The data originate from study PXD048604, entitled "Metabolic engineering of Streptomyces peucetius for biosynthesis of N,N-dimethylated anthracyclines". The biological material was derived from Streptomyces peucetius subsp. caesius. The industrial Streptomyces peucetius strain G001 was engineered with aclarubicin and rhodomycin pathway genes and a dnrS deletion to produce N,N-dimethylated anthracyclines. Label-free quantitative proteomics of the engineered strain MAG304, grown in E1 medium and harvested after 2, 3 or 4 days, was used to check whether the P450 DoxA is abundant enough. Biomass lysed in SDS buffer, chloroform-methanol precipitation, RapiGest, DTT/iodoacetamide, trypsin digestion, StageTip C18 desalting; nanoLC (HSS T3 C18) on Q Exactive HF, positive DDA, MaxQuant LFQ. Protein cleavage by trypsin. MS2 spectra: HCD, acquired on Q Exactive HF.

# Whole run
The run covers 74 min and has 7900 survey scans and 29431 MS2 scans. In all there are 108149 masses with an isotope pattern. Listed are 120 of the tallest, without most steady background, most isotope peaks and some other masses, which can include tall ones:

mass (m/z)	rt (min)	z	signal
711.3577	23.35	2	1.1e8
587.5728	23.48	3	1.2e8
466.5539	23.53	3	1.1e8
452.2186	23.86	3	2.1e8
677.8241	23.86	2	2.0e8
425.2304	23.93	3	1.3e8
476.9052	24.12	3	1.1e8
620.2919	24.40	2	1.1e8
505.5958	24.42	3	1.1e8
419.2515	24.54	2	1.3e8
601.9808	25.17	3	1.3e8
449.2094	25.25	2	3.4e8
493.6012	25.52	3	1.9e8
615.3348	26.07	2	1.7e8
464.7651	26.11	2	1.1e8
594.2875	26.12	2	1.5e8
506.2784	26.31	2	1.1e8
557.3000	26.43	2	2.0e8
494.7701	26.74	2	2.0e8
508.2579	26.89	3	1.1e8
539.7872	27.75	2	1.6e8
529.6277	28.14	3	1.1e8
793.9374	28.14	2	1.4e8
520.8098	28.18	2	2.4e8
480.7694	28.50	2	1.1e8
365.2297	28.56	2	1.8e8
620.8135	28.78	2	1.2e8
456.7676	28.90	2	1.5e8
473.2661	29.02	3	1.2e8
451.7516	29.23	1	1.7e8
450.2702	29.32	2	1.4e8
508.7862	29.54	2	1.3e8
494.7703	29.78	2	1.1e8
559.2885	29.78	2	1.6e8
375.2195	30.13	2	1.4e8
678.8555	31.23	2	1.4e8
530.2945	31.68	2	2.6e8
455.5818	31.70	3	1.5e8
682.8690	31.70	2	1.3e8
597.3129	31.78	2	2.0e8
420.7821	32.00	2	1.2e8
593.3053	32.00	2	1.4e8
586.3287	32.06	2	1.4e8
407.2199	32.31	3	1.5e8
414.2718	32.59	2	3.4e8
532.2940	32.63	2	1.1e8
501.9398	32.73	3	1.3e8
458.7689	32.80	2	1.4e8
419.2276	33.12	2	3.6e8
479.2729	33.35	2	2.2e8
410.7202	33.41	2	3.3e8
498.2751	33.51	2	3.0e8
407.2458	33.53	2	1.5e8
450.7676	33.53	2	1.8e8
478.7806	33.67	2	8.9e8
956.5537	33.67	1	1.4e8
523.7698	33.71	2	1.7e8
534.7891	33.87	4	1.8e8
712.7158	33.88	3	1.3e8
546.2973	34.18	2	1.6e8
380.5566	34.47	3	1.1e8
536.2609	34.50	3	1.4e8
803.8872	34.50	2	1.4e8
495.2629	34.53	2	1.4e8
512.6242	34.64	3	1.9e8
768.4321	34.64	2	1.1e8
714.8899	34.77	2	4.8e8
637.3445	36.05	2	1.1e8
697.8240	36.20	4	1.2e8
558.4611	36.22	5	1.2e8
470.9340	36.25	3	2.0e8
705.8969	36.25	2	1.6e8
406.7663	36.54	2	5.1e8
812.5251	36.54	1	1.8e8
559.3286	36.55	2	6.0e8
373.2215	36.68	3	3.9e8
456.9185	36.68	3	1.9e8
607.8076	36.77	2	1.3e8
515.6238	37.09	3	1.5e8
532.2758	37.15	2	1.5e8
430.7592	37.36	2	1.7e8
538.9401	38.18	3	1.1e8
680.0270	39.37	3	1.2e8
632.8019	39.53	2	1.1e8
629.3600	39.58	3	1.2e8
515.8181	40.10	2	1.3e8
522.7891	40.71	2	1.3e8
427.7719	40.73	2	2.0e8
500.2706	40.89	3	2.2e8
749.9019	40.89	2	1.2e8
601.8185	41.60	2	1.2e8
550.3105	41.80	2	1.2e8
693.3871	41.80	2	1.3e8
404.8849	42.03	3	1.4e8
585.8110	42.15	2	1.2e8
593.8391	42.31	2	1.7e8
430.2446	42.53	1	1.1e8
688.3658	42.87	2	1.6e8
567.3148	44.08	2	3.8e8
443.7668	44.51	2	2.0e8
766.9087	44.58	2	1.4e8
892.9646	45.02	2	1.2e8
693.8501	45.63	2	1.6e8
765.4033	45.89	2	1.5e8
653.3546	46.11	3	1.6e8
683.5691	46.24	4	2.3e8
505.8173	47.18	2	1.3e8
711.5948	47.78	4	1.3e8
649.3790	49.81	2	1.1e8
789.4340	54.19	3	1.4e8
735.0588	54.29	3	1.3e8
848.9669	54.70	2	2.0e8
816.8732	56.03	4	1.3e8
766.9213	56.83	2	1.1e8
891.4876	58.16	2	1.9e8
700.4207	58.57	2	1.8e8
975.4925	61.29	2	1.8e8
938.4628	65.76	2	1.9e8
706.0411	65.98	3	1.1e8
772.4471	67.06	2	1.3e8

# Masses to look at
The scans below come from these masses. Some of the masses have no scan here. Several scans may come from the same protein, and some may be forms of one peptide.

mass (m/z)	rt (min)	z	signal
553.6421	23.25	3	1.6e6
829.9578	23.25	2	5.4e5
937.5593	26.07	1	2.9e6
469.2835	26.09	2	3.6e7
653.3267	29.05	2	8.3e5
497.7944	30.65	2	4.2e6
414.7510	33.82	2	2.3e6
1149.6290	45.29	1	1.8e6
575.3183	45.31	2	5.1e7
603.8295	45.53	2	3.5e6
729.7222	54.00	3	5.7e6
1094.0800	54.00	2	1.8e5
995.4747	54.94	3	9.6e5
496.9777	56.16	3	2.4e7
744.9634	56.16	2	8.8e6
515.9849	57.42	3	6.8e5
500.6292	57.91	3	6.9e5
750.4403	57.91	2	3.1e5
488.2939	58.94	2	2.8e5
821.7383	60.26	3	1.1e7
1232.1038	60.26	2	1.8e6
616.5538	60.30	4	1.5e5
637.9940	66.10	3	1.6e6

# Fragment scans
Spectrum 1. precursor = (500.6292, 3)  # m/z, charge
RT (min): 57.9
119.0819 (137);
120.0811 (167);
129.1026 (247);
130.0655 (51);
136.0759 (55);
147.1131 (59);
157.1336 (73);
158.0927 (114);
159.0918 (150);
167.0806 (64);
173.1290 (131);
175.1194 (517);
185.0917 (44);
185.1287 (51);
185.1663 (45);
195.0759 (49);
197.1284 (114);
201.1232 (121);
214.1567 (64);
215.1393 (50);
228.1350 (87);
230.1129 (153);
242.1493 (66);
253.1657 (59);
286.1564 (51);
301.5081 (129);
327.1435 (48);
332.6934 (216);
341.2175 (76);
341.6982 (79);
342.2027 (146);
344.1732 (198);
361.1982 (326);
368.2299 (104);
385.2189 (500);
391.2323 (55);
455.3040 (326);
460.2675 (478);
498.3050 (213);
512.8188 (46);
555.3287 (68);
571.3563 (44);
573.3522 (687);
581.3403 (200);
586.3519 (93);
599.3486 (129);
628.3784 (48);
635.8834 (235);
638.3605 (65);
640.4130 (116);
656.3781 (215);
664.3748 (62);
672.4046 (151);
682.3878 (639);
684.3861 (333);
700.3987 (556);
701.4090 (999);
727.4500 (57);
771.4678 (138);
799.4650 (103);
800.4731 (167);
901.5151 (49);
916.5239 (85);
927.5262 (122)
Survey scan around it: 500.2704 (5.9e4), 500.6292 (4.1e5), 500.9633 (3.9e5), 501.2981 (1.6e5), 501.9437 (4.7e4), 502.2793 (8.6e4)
Peptide candidates:
#1 RLDLTTVQLVWR, 99%
From: PhzF family phenazine biosynthesis protein (OGH68_30175, A0ABY6IEA9)
Peak assignments: 158.0927 = y1-NH3 | 159.0918 = imm W | 173.1290 = internal TV-CO | 175.1194 = y1 | 197.1284 = internal LT-H2O | 201.1232 = internal TV | 214.1567 = internal QL-CO | 215.1393 = internal LT | 228.1350 = internal VQ | 242.1493 = internal QL | 253.1657 = b2-NH3 | 286.1564 = internal VW | 341.2175 = internal VQL | 341.6982 = b6-H2O++ | 342.2027 = internal LDL | 344.1732 = y2-NH3 | 361.1982 = y2 | 385.2189 = b3 | 391.2323 = b7-H2O++ | 460.2675 = y3 | 498.3050 = b4 | 571.3563 = a5 | 573.3522 = y4 | 581.3403 = b5-H2O | 599.3486 = b5 | 672.4046 = a6 | 682.3878 = b6-H2O | 684.3861 = y5-NH3 | 700.3987 = b6 | 701.4090 = y5 | 771.4678 = a7 | 799.4650 = b7 | 800.4731 = y6 | 901.5151 = y7 | 927.5262 = b8

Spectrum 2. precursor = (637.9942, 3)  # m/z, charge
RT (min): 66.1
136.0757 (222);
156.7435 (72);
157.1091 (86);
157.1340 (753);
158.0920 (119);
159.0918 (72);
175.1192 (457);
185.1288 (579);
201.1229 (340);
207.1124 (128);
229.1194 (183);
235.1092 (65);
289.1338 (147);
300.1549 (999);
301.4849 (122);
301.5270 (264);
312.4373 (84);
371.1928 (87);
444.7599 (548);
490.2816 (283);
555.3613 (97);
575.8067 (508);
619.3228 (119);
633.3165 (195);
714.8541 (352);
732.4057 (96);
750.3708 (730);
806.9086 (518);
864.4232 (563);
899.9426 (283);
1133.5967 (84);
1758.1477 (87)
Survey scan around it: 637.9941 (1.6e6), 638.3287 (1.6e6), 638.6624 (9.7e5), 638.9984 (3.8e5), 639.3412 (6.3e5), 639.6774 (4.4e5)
Peptide candidates:
#1 LADLAYDFDRLEALMR, 99%
From: PhzF family phenazine biosynthesis protein (OGH68_30175, A0ABY6IEA9)
Peak assignments: 136.0757 = imm Y | 157.1091 = y1-H2O | 157.1340 = a2 | 158.0920 = y1-NH3 | 175.1192 = y1 | 185.1288 = b2 | 201.1229 = internal DL-CO | 207.1124 = internal AY-CO | 229.1194 = internal DL | 235.1092 = internal AY | 289.1338 = y2-NH3 | 300.1549 = b3 | 371.1928 = internal ADLA | 444.7599 = y7++ | 490.2816 = y4 | 575.8067 = y9++ | 619.3228 = y5 | 633.3165 = y10++ | 714.8541 = y11++ | 732.4057 = y6 | 750.3708 = y12++ | 806.9086 = y13++ | 864.4232 = y14++ | 899.9426 = y15++

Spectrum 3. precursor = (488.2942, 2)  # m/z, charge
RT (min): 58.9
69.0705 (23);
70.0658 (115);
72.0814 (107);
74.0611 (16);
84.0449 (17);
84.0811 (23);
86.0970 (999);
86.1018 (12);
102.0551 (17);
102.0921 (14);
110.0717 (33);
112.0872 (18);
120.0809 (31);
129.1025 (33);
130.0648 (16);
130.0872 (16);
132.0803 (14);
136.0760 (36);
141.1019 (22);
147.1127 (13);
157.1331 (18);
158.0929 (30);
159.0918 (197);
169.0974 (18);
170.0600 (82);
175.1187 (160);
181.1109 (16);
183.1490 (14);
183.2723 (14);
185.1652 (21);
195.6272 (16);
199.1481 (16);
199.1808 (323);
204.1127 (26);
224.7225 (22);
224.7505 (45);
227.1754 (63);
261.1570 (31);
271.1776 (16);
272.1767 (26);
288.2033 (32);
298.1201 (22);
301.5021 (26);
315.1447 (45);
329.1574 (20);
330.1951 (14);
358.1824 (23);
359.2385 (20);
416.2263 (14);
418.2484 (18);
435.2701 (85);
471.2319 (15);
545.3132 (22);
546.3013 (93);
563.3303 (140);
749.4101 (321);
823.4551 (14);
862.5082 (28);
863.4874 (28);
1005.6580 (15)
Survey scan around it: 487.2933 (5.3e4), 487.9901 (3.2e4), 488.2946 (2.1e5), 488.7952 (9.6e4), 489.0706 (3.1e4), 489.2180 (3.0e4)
Peptide candidates:
#1 ILWQFIR, 95%
From: Isocitrate dehydrogenase [NADP] (OGH68_22410, A0ABY6ICL4)
Peak assignments: 84.0449 = imm Q-NH3 | 86.0970 = imm L/I | 112.0872 = imm R-NH3 | 120.0809 = imm F | 158.0929 = y1-NH3 | 159.0918 = imm W | 175.1187 = y1 | 199.1808 = a2 | 227.1754 = b2 | 271.1776 = y2-NH3 | 288.2033 = y2 | 315.1447 = internal WQ | 418.2484 = y3-NH3 | 435.2701 = y3 | 546.3013 = y4-NH3 | 563.3303 = y4 | 749.4101 = y5

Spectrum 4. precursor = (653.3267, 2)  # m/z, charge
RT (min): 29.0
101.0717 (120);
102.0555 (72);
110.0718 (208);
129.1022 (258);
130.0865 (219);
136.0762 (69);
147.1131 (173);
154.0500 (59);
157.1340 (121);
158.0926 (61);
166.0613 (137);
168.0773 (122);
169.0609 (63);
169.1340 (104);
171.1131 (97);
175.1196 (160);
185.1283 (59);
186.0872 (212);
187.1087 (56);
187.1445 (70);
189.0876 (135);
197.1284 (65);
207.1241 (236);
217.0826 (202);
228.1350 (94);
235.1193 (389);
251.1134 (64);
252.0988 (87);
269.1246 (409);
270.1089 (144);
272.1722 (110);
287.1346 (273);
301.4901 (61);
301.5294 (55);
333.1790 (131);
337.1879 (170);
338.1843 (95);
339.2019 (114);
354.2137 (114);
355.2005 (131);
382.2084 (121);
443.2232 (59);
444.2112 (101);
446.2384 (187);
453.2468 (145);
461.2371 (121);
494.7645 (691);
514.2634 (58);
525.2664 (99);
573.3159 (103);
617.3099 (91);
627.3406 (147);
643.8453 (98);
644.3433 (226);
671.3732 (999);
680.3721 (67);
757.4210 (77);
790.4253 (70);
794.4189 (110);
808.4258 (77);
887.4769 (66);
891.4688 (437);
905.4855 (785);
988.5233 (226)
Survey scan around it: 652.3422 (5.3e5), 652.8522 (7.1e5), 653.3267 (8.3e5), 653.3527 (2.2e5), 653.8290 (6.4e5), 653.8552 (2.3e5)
Peptide candidates:
#1 SETPPNTLQYR, 99%
Peak assignments: 101.0717 = imm Q | 102.0555 = imm E | 136.0762 = imm Y | 158.0926 = y1-NH3 | 175.1196 = y1 | 189.0876 = a2 | 217.0826 = b2 | 338.1843 = y2 | 446.2384 = y7++ | 494.7645 = y8++ | 680.3721 = y5 | 794.4189 = y6 | 891.4688 = y7 | 988.5233 = y8

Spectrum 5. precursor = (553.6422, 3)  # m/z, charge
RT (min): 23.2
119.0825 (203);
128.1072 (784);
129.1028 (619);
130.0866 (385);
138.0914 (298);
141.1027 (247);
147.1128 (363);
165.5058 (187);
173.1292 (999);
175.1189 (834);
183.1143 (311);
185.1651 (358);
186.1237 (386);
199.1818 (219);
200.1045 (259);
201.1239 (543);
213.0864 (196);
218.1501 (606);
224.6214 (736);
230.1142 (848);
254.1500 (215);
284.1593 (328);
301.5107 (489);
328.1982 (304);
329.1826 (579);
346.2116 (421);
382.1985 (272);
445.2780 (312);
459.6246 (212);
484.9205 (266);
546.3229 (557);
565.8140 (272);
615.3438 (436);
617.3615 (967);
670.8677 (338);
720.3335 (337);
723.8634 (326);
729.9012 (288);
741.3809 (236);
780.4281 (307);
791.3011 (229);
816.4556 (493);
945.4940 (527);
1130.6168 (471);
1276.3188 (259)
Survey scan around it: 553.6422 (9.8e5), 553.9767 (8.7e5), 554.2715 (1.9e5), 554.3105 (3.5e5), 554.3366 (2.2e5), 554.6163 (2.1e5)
Peptide candidates:
#1 VTTQVK(+57.02)EAQATVQAK, 90%
Peak assignments: 129.1028 = y1-H2O | 130.0866 = y1-NH3 | 147.1128 = y1 | 173.1292 = a2 | 183.1143 = b2-H2O | 200.1045 = internal AQ | 201.1239 = b2 | 218.1501 = y2 | 230.1142 = internal TQ | 284.1593 = b3-H2O | 328.1982 = y3-H2O | 329.1826 = y3-NH3 | 346.2116 = y3 | 445.2780 = y4 | 546.3229 = y5 | 565.8140 = y10++ | 615.3438 = y11++ | 617.3615 = y6 | 670.8677 = y12-NH3++ | 729.9012 = y13++ | 780.4281 = y14++ | 816.4556 = y8 | 945.4940 = y9 | 1130.6168 = y10

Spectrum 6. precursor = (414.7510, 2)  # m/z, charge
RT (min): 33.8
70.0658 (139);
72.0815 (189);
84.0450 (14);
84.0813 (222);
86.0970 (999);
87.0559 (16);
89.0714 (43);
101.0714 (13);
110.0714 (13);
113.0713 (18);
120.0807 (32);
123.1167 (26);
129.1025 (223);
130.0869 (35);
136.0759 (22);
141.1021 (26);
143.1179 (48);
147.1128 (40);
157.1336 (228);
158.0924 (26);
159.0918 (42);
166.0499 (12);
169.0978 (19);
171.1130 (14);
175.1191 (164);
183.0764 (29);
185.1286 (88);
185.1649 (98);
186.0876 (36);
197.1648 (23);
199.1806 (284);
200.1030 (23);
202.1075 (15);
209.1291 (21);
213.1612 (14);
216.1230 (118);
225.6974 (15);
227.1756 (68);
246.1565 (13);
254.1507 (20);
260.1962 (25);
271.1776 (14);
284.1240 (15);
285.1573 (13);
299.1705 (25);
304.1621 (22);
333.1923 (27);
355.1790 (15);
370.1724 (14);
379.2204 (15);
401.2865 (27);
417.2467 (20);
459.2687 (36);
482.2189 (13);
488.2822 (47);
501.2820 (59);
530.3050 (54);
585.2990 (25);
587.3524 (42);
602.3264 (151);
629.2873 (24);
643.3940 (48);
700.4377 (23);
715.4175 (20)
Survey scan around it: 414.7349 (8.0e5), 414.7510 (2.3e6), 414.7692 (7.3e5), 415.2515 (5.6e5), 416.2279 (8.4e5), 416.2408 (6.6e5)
Peptide candidates:
#1 QIVAELR, 85%
From: Protein translocase subunit SecE (secE, A0ABY6IAR5)
Peak assignments: 72.0815 = imm V | 84.0450 = imm E-H2O | 86.0970 = imm L/I | 101.0714 = a1 | 158.0924 = y1-NH3 | 175.1191 = y1 | 271.1776 = y2-NH3 | 417.2467 = y3 | 488.2822 = y4 | 587.3524 = y5 | 700.4377 = y6

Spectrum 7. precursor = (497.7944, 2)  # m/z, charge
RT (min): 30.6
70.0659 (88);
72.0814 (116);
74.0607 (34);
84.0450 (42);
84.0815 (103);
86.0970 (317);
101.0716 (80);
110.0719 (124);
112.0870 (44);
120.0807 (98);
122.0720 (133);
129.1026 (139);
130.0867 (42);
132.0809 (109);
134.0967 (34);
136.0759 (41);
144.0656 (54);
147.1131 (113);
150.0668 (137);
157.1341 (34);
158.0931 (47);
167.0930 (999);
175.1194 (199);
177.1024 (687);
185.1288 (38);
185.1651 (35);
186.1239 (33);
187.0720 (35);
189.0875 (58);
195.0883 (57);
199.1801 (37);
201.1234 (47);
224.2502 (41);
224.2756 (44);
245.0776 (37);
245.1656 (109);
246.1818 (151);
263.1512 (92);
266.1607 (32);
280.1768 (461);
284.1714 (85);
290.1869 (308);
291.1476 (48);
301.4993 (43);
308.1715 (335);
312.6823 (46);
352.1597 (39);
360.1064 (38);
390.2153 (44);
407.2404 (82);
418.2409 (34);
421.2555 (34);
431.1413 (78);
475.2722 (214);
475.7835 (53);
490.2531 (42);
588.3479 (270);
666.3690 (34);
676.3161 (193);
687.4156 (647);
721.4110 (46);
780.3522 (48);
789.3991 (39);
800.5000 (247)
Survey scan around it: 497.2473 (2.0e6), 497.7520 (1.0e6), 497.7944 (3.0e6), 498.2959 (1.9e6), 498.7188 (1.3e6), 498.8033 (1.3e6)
Peptide candidates:
#1 (+57.02)-HLVLGAATR, 45%
#2 H(+57.02)LVLGAATR, 40%
These differ only in where the modification sits.
From: PhzF family phenazine biosynthesis protein (OGH68_30175, A0ABY6IEA9)
Peak assignments (best match): 72.0814 = imm V | 74.0607 = imm T | 86.0970 = imm L/I | 110.0719 = imm H | 112.0870 = imm R-NH3 | 158.0931 = y1-NH3 | 167.0930 = a1 | 175.1194 = y1 | 195.0883 = b1 | 280.1768 = a2 | 308.1715 = b2 | 407.2404 = b3 | 418.2409 = y4 | 588.3479 = y6 | 687.4156 = y7 | 800.5000 = y8

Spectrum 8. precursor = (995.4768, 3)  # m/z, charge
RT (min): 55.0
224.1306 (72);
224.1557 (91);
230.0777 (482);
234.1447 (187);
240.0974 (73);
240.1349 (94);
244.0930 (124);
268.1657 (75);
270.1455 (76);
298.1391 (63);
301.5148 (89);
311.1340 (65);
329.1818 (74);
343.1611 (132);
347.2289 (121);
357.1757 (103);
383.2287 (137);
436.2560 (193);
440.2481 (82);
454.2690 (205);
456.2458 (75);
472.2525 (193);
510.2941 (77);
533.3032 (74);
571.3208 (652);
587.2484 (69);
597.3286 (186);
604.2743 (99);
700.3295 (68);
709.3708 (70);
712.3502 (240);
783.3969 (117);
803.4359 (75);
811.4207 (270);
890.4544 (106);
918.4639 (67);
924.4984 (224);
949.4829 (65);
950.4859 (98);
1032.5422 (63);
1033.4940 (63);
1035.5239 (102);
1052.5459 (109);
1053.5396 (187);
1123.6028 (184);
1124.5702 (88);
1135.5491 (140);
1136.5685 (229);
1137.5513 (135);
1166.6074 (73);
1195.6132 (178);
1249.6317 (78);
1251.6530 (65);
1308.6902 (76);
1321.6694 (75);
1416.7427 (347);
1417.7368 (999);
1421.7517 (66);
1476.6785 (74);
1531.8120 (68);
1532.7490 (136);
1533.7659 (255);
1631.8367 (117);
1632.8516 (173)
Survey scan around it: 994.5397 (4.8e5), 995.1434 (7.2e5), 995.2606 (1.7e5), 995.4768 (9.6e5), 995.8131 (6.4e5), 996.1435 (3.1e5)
Peptide candidates:
#1 DNINFLYAHSDEGQQQAQLVDSYISK picked at isotope +1, 98%
Peak assignments: 230.0777 = b2 | 234.1447 = y2 | 343.1611 = b3 | 347.2289 = y3 | 456.2458 = internal QLVD | 510.2941 = y4 | 587.2484 = b5-NH3 | 597.3286 = y5 | 604.2743 = b5 | 700.3295 = b6-NH3 | 712.3502 = y6 | 811.4207 = y7 | 924.4984 = y8 | 1035.5239 = y9-NH3 | 1052.5459 = y9 | 1123.6028 = y10 | 1251.6530 = y11

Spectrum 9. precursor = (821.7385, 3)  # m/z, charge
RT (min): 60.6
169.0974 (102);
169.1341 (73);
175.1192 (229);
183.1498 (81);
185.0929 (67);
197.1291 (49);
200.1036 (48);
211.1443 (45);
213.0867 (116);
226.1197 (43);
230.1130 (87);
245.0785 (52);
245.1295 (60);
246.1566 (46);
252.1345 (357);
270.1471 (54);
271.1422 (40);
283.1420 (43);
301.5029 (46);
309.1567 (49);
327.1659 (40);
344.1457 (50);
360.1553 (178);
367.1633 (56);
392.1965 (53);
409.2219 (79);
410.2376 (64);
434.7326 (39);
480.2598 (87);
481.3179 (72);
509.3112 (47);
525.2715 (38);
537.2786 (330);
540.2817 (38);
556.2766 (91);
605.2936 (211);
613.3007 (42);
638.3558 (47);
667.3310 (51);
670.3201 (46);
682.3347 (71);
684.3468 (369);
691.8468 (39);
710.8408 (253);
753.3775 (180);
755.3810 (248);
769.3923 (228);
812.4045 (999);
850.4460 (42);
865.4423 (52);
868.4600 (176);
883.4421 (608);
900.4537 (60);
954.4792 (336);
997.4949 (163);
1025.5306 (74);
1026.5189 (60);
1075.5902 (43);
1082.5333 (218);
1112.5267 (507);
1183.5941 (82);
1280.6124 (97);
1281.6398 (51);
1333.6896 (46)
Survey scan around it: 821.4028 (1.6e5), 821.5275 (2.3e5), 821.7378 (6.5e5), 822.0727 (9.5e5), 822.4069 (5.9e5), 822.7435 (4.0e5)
Peptide candidates:
#1 DPFPVGGVVEDPATGAAAGAFGAYAR, 99%
From: PhzF family phenazine biosynthesis protein (OGH68_30175, A0ABY6IEA9)
Peak assignments: 169.0974 = internal PA | 169.1341 = internal PV-CO | 175.1192 = y1 | 185.0929 = a2 | 197.1291 = internal PV | 200.1036 = internal GAA | 213.0867 = b2 | 230.1130 = internal ATG | 245.0785 = internal ED | 245.1295 = internal PF | 246.1566 = y2 | 252.1345 = internal PAT-H2O | 270.1471 = internal PAT | 271.1422 = internal GAAA | 327.1659 = internal PATG | 344.1457 = internal VED | 360.1553 = b3 | 392.1965 = y3-NH3 | 409.2219 = y3 | 410.2376 = internal PVGGV | 480.2598 = y4 | 509.3112 = internal PVGGVV | 537.2786 = y5 | 556.2766 = b5 | 613.3007 = b6 | 670.3201 = b7 | 684.3468 = y6 | 755.3810 = y7 | 769.3923 = b8 | 812.4045 = y8 | 850.4460 = b9-H2O | 868.4600 = b9 | 883.4421 = y9 | 954.4792 = y10 | 997.4949 = b10 | 1025.5306 = y11 | 1082.5333 = y12 | 1112.5267 = b11 | 1183.5941 = y13 | 1280.6124 = b13

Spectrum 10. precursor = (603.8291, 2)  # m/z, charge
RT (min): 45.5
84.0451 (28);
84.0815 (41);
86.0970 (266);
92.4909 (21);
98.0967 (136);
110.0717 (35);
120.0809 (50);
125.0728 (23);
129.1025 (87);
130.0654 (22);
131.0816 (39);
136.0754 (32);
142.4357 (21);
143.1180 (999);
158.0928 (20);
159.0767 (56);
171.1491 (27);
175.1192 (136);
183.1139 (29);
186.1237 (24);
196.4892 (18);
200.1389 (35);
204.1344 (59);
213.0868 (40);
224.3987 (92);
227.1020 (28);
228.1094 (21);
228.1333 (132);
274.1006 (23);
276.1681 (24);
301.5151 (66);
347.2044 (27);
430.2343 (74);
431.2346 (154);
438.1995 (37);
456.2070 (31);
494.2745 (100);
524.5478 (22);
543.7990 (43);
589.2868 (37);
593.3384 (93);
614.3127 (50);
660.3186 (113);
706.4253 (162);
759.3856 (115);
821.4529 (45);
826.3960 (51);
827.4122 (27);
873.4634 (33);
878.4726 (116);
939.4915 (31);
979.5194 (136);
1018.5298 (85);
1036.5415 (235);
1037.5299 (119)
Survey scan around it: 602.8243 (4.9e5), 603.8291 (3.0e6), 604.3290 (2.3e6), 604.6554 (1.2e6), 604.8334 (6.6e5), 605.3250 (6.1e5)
Peptide candidates: none found

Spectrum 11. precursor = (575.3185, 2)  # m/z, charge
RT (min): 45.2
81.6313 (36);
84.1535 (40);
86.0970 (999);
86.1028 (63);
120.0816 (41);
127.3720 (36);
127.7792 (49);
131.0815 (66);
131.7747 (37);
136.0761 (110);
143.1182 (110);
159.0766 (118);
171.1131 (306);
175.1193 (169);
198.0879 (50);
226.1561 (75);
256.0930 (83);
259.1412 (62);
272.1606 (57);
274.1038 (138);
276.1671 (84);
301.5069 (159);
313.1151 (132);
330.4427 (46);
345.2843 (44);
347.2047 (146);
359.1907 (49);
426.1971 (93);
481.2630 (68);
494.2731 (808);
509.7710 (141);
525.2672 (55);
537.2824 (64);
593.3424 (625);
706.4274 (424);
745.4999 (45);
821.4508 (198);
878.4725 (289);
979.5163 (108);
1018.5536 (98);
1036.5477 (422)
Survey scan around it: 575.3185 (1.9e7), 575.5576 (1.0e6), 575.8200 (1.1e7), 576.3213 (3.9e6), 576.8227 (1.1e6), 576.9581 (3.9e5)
Peptide candidates:
#1 IGTGDLVFATR, 99%
From: PhzF family phenazine biosynthesis protein (OGH68_30175, A0ABY6IEA9)
Peak assignments: 86.0970 = imm L/I | 120.0816 = imm F | 131.0815 = internal GT-CO | 143.1182 = a2 | 159.0766 = internal GT | 171.1131 = b2 | 175.1193 = y1 | 256.0930 = internal TGD-H2O | 259.1412 = y2-NH3 | 272.1606 = b3 | 274.1038 = internal TGD | 276.1671 = y2 | 347.2047 = y3 | 426.1971 = b5-H2O | 481.2630 = y9-H2O++ | 494.2731 = y4 | 509.7710 = y10-H2O++ | 593.3424 = y5 | 706.4274 = y6 | 821.4508 = y7 | 878.4725 = y8 | 979.5163 = y9 | 1036.5477 = y10

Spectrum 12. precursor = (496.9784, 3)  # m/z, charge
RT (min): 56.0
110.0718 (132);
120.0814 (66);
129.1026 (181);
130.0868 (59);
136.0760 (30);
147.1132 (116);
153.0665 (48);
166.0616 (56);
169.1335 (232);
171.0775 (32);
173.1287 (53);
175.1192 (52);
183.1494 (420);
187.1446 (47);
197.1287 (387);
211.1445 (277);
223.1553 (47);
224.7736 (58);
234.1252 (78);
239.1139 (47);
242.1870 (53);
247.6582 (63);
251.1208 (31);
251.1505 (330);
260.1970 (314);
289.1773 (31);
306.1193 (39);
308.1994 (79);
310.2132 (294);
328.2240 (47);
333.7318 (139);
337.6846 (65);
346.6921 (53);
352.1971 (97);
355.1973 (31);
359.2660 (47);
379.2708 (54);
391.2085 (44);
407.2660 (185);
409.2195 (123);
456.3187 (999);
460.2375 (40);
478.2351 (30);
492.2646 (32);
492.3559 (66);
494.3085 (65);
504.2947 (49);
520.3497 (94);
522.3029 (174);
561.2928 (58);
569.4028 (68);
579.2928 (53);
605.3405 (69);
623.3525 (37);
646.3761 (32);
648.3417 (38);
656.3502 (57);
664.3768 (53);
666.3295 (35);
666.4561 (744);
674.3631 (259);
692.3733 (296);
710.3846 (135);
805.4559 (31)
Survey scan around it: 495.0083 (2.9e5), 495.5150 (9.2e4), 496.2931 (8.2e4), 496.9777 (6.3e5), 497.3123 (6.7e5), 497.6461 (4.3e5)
Peptide candidates:
#1 LHTGITSIPLPVLK, 99%
Peak assignments: 110.0718 = imm H | 129.1026 = y1-H2O | 130.0868 = y1-NH3 | 147.1132 = y1 | 169.1335 = internal PV-CO | 183.1494 = internal IP-CO | 197.1287 = internal PV | 211.1445 = internal IP | 223.1553 = a2 | 239.1139 = internal HT | 242.1870 = y2-H2O | 251.1505 = b2 | 260.1970 = y2 | 308.1994 = internal PLP | 310.2132 = internal LPV | 333.7318 = y6++ | 346.6921 = b7-H2O++ | 352.1971 = b3 | 359.2660 = y3 | 391.2085 = b4-H2O | 407.2660 = internal PLPV | 409.2195 = b4 | 456.3187 = y4 | 494.3085 = a5 | 504.2947 = b5-H2O | 520.3497 = internal PLPVL | 522.3029 = b5 | 569.4028 = y5 | 605.3405 = b6-H2O | 623.3525 = b6 | 666.4561 = y6 | 692.3733 = b7-H2O | 710.3846 = b7 | 805.4559 = b8-H2O

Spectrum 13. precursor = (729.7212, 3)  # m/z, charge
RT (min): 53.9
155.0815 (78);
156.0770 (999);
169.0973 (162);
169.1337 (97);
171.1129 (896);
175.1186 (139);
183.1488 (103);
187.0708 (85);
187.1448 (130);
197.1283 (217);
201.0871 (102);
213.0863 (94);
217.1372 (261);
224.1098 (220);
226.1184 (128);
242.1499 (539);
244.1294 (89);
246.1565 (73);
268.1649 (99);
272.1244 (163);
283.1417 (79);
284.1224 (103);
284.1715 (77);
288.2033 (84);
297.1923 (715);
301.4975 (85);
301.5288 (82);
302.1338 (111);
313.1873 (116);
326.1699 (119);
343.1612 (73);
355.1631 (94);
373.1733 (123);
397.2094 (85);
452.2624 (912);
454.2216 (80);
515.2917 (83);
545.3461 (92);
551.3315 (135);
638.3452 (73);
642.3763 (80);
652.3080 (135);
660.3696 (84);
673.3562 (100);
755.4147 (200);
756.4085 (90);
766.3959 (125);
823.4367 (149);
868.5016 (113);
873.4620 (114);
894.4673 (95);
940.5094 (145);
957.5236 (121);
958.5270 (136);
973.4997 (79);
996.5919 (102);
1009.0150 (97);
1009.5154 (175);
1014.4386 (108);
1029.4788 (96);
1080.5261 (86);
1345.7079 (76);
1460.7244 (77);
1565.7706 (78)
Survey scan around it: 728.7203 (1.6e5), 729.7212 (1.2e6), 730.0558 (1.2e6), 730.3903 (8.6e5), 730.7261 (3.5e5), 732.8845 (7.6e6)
Peptide candidates:
#1 AVAAETLADAYDKLGFVPAKH, 99%
Peak assignments: 156.0770 = y1 | 169.0973 = internal PA | 169.1337 = internal VP-CO | 171.1129 = b2 | 187.0708 = internal AD | 197.1283 = internal VP | 201.0871 = internal AE | 242.1499 = b3 | 244.1294 = internal DK | 268.1649 = internal VPA | 272.1244 = internal AAE | 284.1224 = internal AET-H2O | 284.1715 = y2 | 297.1923 = internal PAK | 302.1338 = internal AET | 313.1873 = b4 | 373.1733 = internal AAET | 452.2624 = y4 | 551.3315 = y5 | 638.3452 = b7-H2O | 673.3562 = y12++ | 755.4147 = y7 | 766.3959 = y14++ | 868.5016 = y8 | 873.4620 = y16++ | 973.4997 = y18++ | 996.5919 = y9 | 1009.0150 = y19++ | 1009.5154 = y19++ M+1 | 1345.7079 = y12 | 1460.7244 = y13

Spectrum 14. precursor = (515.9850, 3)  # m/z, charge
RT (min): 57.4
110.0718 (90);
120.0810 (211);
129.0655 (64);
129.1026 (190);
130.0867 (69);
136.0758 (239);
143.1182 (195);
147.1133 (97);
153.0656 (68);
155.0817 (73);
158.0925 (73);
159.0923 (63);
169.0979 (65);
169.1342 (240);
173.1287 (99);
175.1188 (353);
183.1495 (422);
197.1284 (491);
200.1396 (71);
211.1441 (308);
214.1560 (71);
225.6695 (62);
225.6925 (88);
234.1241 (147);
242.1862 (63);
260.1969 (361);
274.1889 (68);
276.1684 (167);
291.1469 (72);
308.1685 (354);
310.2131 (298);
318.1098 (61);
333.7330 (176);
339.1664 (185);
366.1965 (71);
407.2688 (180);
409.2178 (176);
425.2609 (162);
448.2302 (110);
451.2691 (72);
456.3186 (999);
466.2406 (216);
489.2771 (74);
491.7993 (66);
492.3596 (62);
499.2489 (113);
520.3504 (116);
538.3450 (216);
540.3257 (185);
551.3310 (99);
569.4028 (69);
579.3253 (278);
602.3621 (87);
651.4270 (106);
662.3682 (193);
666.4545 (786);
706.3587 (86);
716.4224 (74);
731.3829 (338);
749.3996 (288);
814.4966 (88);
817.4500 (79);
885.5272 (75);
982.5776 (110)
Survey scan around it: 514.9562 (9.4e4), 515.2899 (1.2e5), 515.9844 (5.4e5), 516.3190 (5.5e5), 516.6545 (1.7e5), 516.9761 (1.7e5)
Relative to scan 12, this peptide measures about 57.02 Da heavier. The peaks in common include scan 12's y1, y2, y4, y5, y6 and y6++. Shifted by that mass: scan 12's b2 to 308.1685, b3 to 409.2178, b4 to 466.2406, b5 to 579.3253.
Peptide candidates:
#1 (+57.02)-LHTGITSIPLPVLK, 50%
#2 LH(+57.02)TGITSIPLPVLK, 20%
These differ only in where the modification sits.
Peak assignments (best match): 110.0718 = imm H | 129.1026 = y1-H2O | 130.0867 = y1-NH3 | 143.1182 = a1 | 147.1133 = y1 | 169.1342 = internal PV-CO | 183.1495 = internal IP-CO | 197.1284 = internal PV | 211.1441 = internal IP | 242.1862 = y2-H2O | 260.1969 = y2 | 308.1685 = b2 | 310.2131 = internal LPV | 333.7330 = y6++ | 407.2688 = internal PLPV | 409.2178 = b3 | 448.2302 = b4-H2O | 456.3186 = y4 | 466.2406 = b4 | 489.2771 = b9++ | 520.3504 = internal PLPVL | 551.3310 = a5 | 569.4028 = y5 | 579.3253 = b5 | 662.3682 = b6-H2O | 666.4545 = y6 | 749.3996 = b7-H2O

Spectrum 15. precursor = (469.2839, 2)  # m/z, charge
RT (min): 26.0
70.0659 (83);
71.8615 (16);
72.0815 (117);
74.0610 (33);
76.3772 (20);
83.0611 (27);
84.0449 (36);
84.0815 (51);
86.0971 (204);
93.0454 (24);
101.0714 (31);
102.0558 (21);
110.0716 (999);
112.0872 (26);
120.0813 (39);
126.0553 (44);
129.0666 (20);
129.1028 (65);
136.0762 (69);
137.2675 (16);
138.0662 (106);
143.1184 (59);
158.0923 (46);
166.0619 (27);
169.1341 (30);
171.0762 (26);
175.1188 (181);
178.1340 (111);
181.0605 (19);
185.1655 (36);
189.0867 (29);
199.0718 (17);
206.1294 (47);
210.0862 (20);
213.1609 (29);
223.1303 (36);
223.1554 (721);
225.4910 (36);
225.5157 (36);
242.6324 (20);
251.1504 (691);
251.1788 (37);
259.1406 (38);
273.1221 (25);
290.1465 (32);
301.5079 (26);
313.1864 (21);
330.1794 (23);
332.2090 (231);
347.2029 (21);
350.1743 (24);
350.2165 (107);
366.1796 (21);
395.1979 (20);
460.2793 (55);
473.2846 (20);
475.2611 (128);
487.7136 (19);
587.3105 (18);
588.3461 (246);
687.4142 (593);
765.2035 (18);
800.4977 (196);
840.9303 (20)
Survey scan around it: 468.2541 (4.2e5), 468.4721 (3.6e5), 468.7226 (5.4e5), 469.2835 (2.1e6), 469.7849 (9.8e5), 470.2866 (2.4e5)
Peptide candidates:
#1 HLVLGAATR, 99%
From: PhzF family phenazine biosynthesis protein (OGH68_30175, A0ABY6IEA9)
Peak assignments: 72.0815 = imm V | 74.0610 = imm T | 86.0971 = imm L/I | 101.0714 = internal GA-CO | 110.0716 = imm H | 112.0872 = imm R-NH3 | 129.0666 = internal GA | 158.0923 = y1-NH3 | 175.1188 = y1 | 185.1655 = internal LV-CO | 213.1609 = internal LV | 223.1554 = a2 | 251.1504 = b2 | 259.1406 = y2-NH3 | 313.1864 = internal LGAA | 330.1794 = y3-NH3 | 332.2090 = b3-H2O | 347.2029 = y3 | 350.2165 = b3 | 460.2793 = precursor-H2O++ | 475.2611 = y5 | 588.3461 = y6 | 687.4142 = y7 | 800.4977 = y8

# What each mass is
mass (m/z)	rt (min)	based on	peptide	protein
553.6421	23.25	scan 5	VTTQVK(+57.02)EAQATVQAK	-
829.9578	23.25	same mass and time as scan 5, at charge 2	VTTQVK(+57.02)EAQATVQAK	-
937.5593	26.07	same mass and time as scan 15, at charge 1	HLVLGAATR	PhzF family phenazine biosynthesis protein (A0ABY6IEA9)
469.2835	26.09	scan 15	HLVLGAATR	PhzF family phenazine biosynthesis protein (A0ABY6IEA9)
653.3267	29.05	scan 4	SETPPNTLQYR	-
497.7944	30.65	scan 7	(+57.02)-HLVLGAATR (site uncertain)	PhzF family phenazine biosynthesis protein (A0ABY6IEA9)
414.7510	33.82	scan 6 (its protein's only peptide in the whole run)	QIVAELR	secE (rests on one peptide)
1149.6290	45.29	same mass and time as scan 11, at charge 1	IGTGDLVFATR	PhzF family phenazine biosynthesis protein (A0ABY6IEA9)
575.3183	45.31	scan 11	IGTGDLVFATR	PhzF family phenazine biosynthesis protein (A0ABY6IEA9)
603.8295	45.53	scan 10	not assigned	-
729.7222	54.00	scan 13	AVAAETLADAYDKLGFVPAKH	-
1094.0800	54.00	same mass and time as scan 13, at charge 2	AVAAETLADAYDKLGFVPAKH	-
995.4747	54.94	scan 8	DNINFLYAHSDEGQQQAQLVDSYISK picked at isotope +1	-
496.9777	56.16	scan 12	LHTGITSIPLPVLK	-
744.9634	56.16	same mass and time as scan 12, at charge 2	LHTGITSIPLPVLK	-
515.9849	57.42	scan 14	(+57.02)-LHTGITSIPLPVLK (uncertain)	-
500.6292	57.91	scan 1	RLDLTTVQLVWR	PhzF family phenazine biosynthesis protein (A0ABY6IEA9)
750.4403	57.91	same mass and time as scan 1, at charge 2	RLDLTTVQLVWR	PhzF family phenazine biosynthesis protein (A0ABY6IEA9)
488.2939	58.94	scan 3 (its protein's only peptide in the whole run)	ILWQFIR	Isocitrate dehydrogenase [NADP] (A0ABY6ICL4) (rests on one peptide)
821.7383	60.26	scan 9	DPFPVGGVVEDPATGAAAGAFGAYAR	PhzF family phenazine biosynthesis protein (A0ABY6IEA9)
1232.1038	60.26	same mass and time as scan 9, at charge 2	DPFPVGGVVEDPATGAAAGAFGAYAR	PhzF family phenazine biosynthesis protein (A0ABY6IEA9)
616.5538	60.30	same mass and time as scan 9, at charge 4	DPFPVGGVVEDPATGAAAGAFGAYAR	PhzF family phenazine biosynthesis protein (A0ABY6IEA9)
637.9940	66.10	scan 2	LADLAYDFDRLEALMR	PhzF family phenazine biosynthesis protein (A0ABY6IEA9)

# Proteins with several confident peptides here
- Scans 1, 2, 7, 9, 11 and 15: 5 peptides of PhzF family phenazine biosynthesis protein (OGH68_30175, A0ABY6IEA9). These scans cover residues 96-106, 169-177, 180-207 and 217-242 of its 288 residues.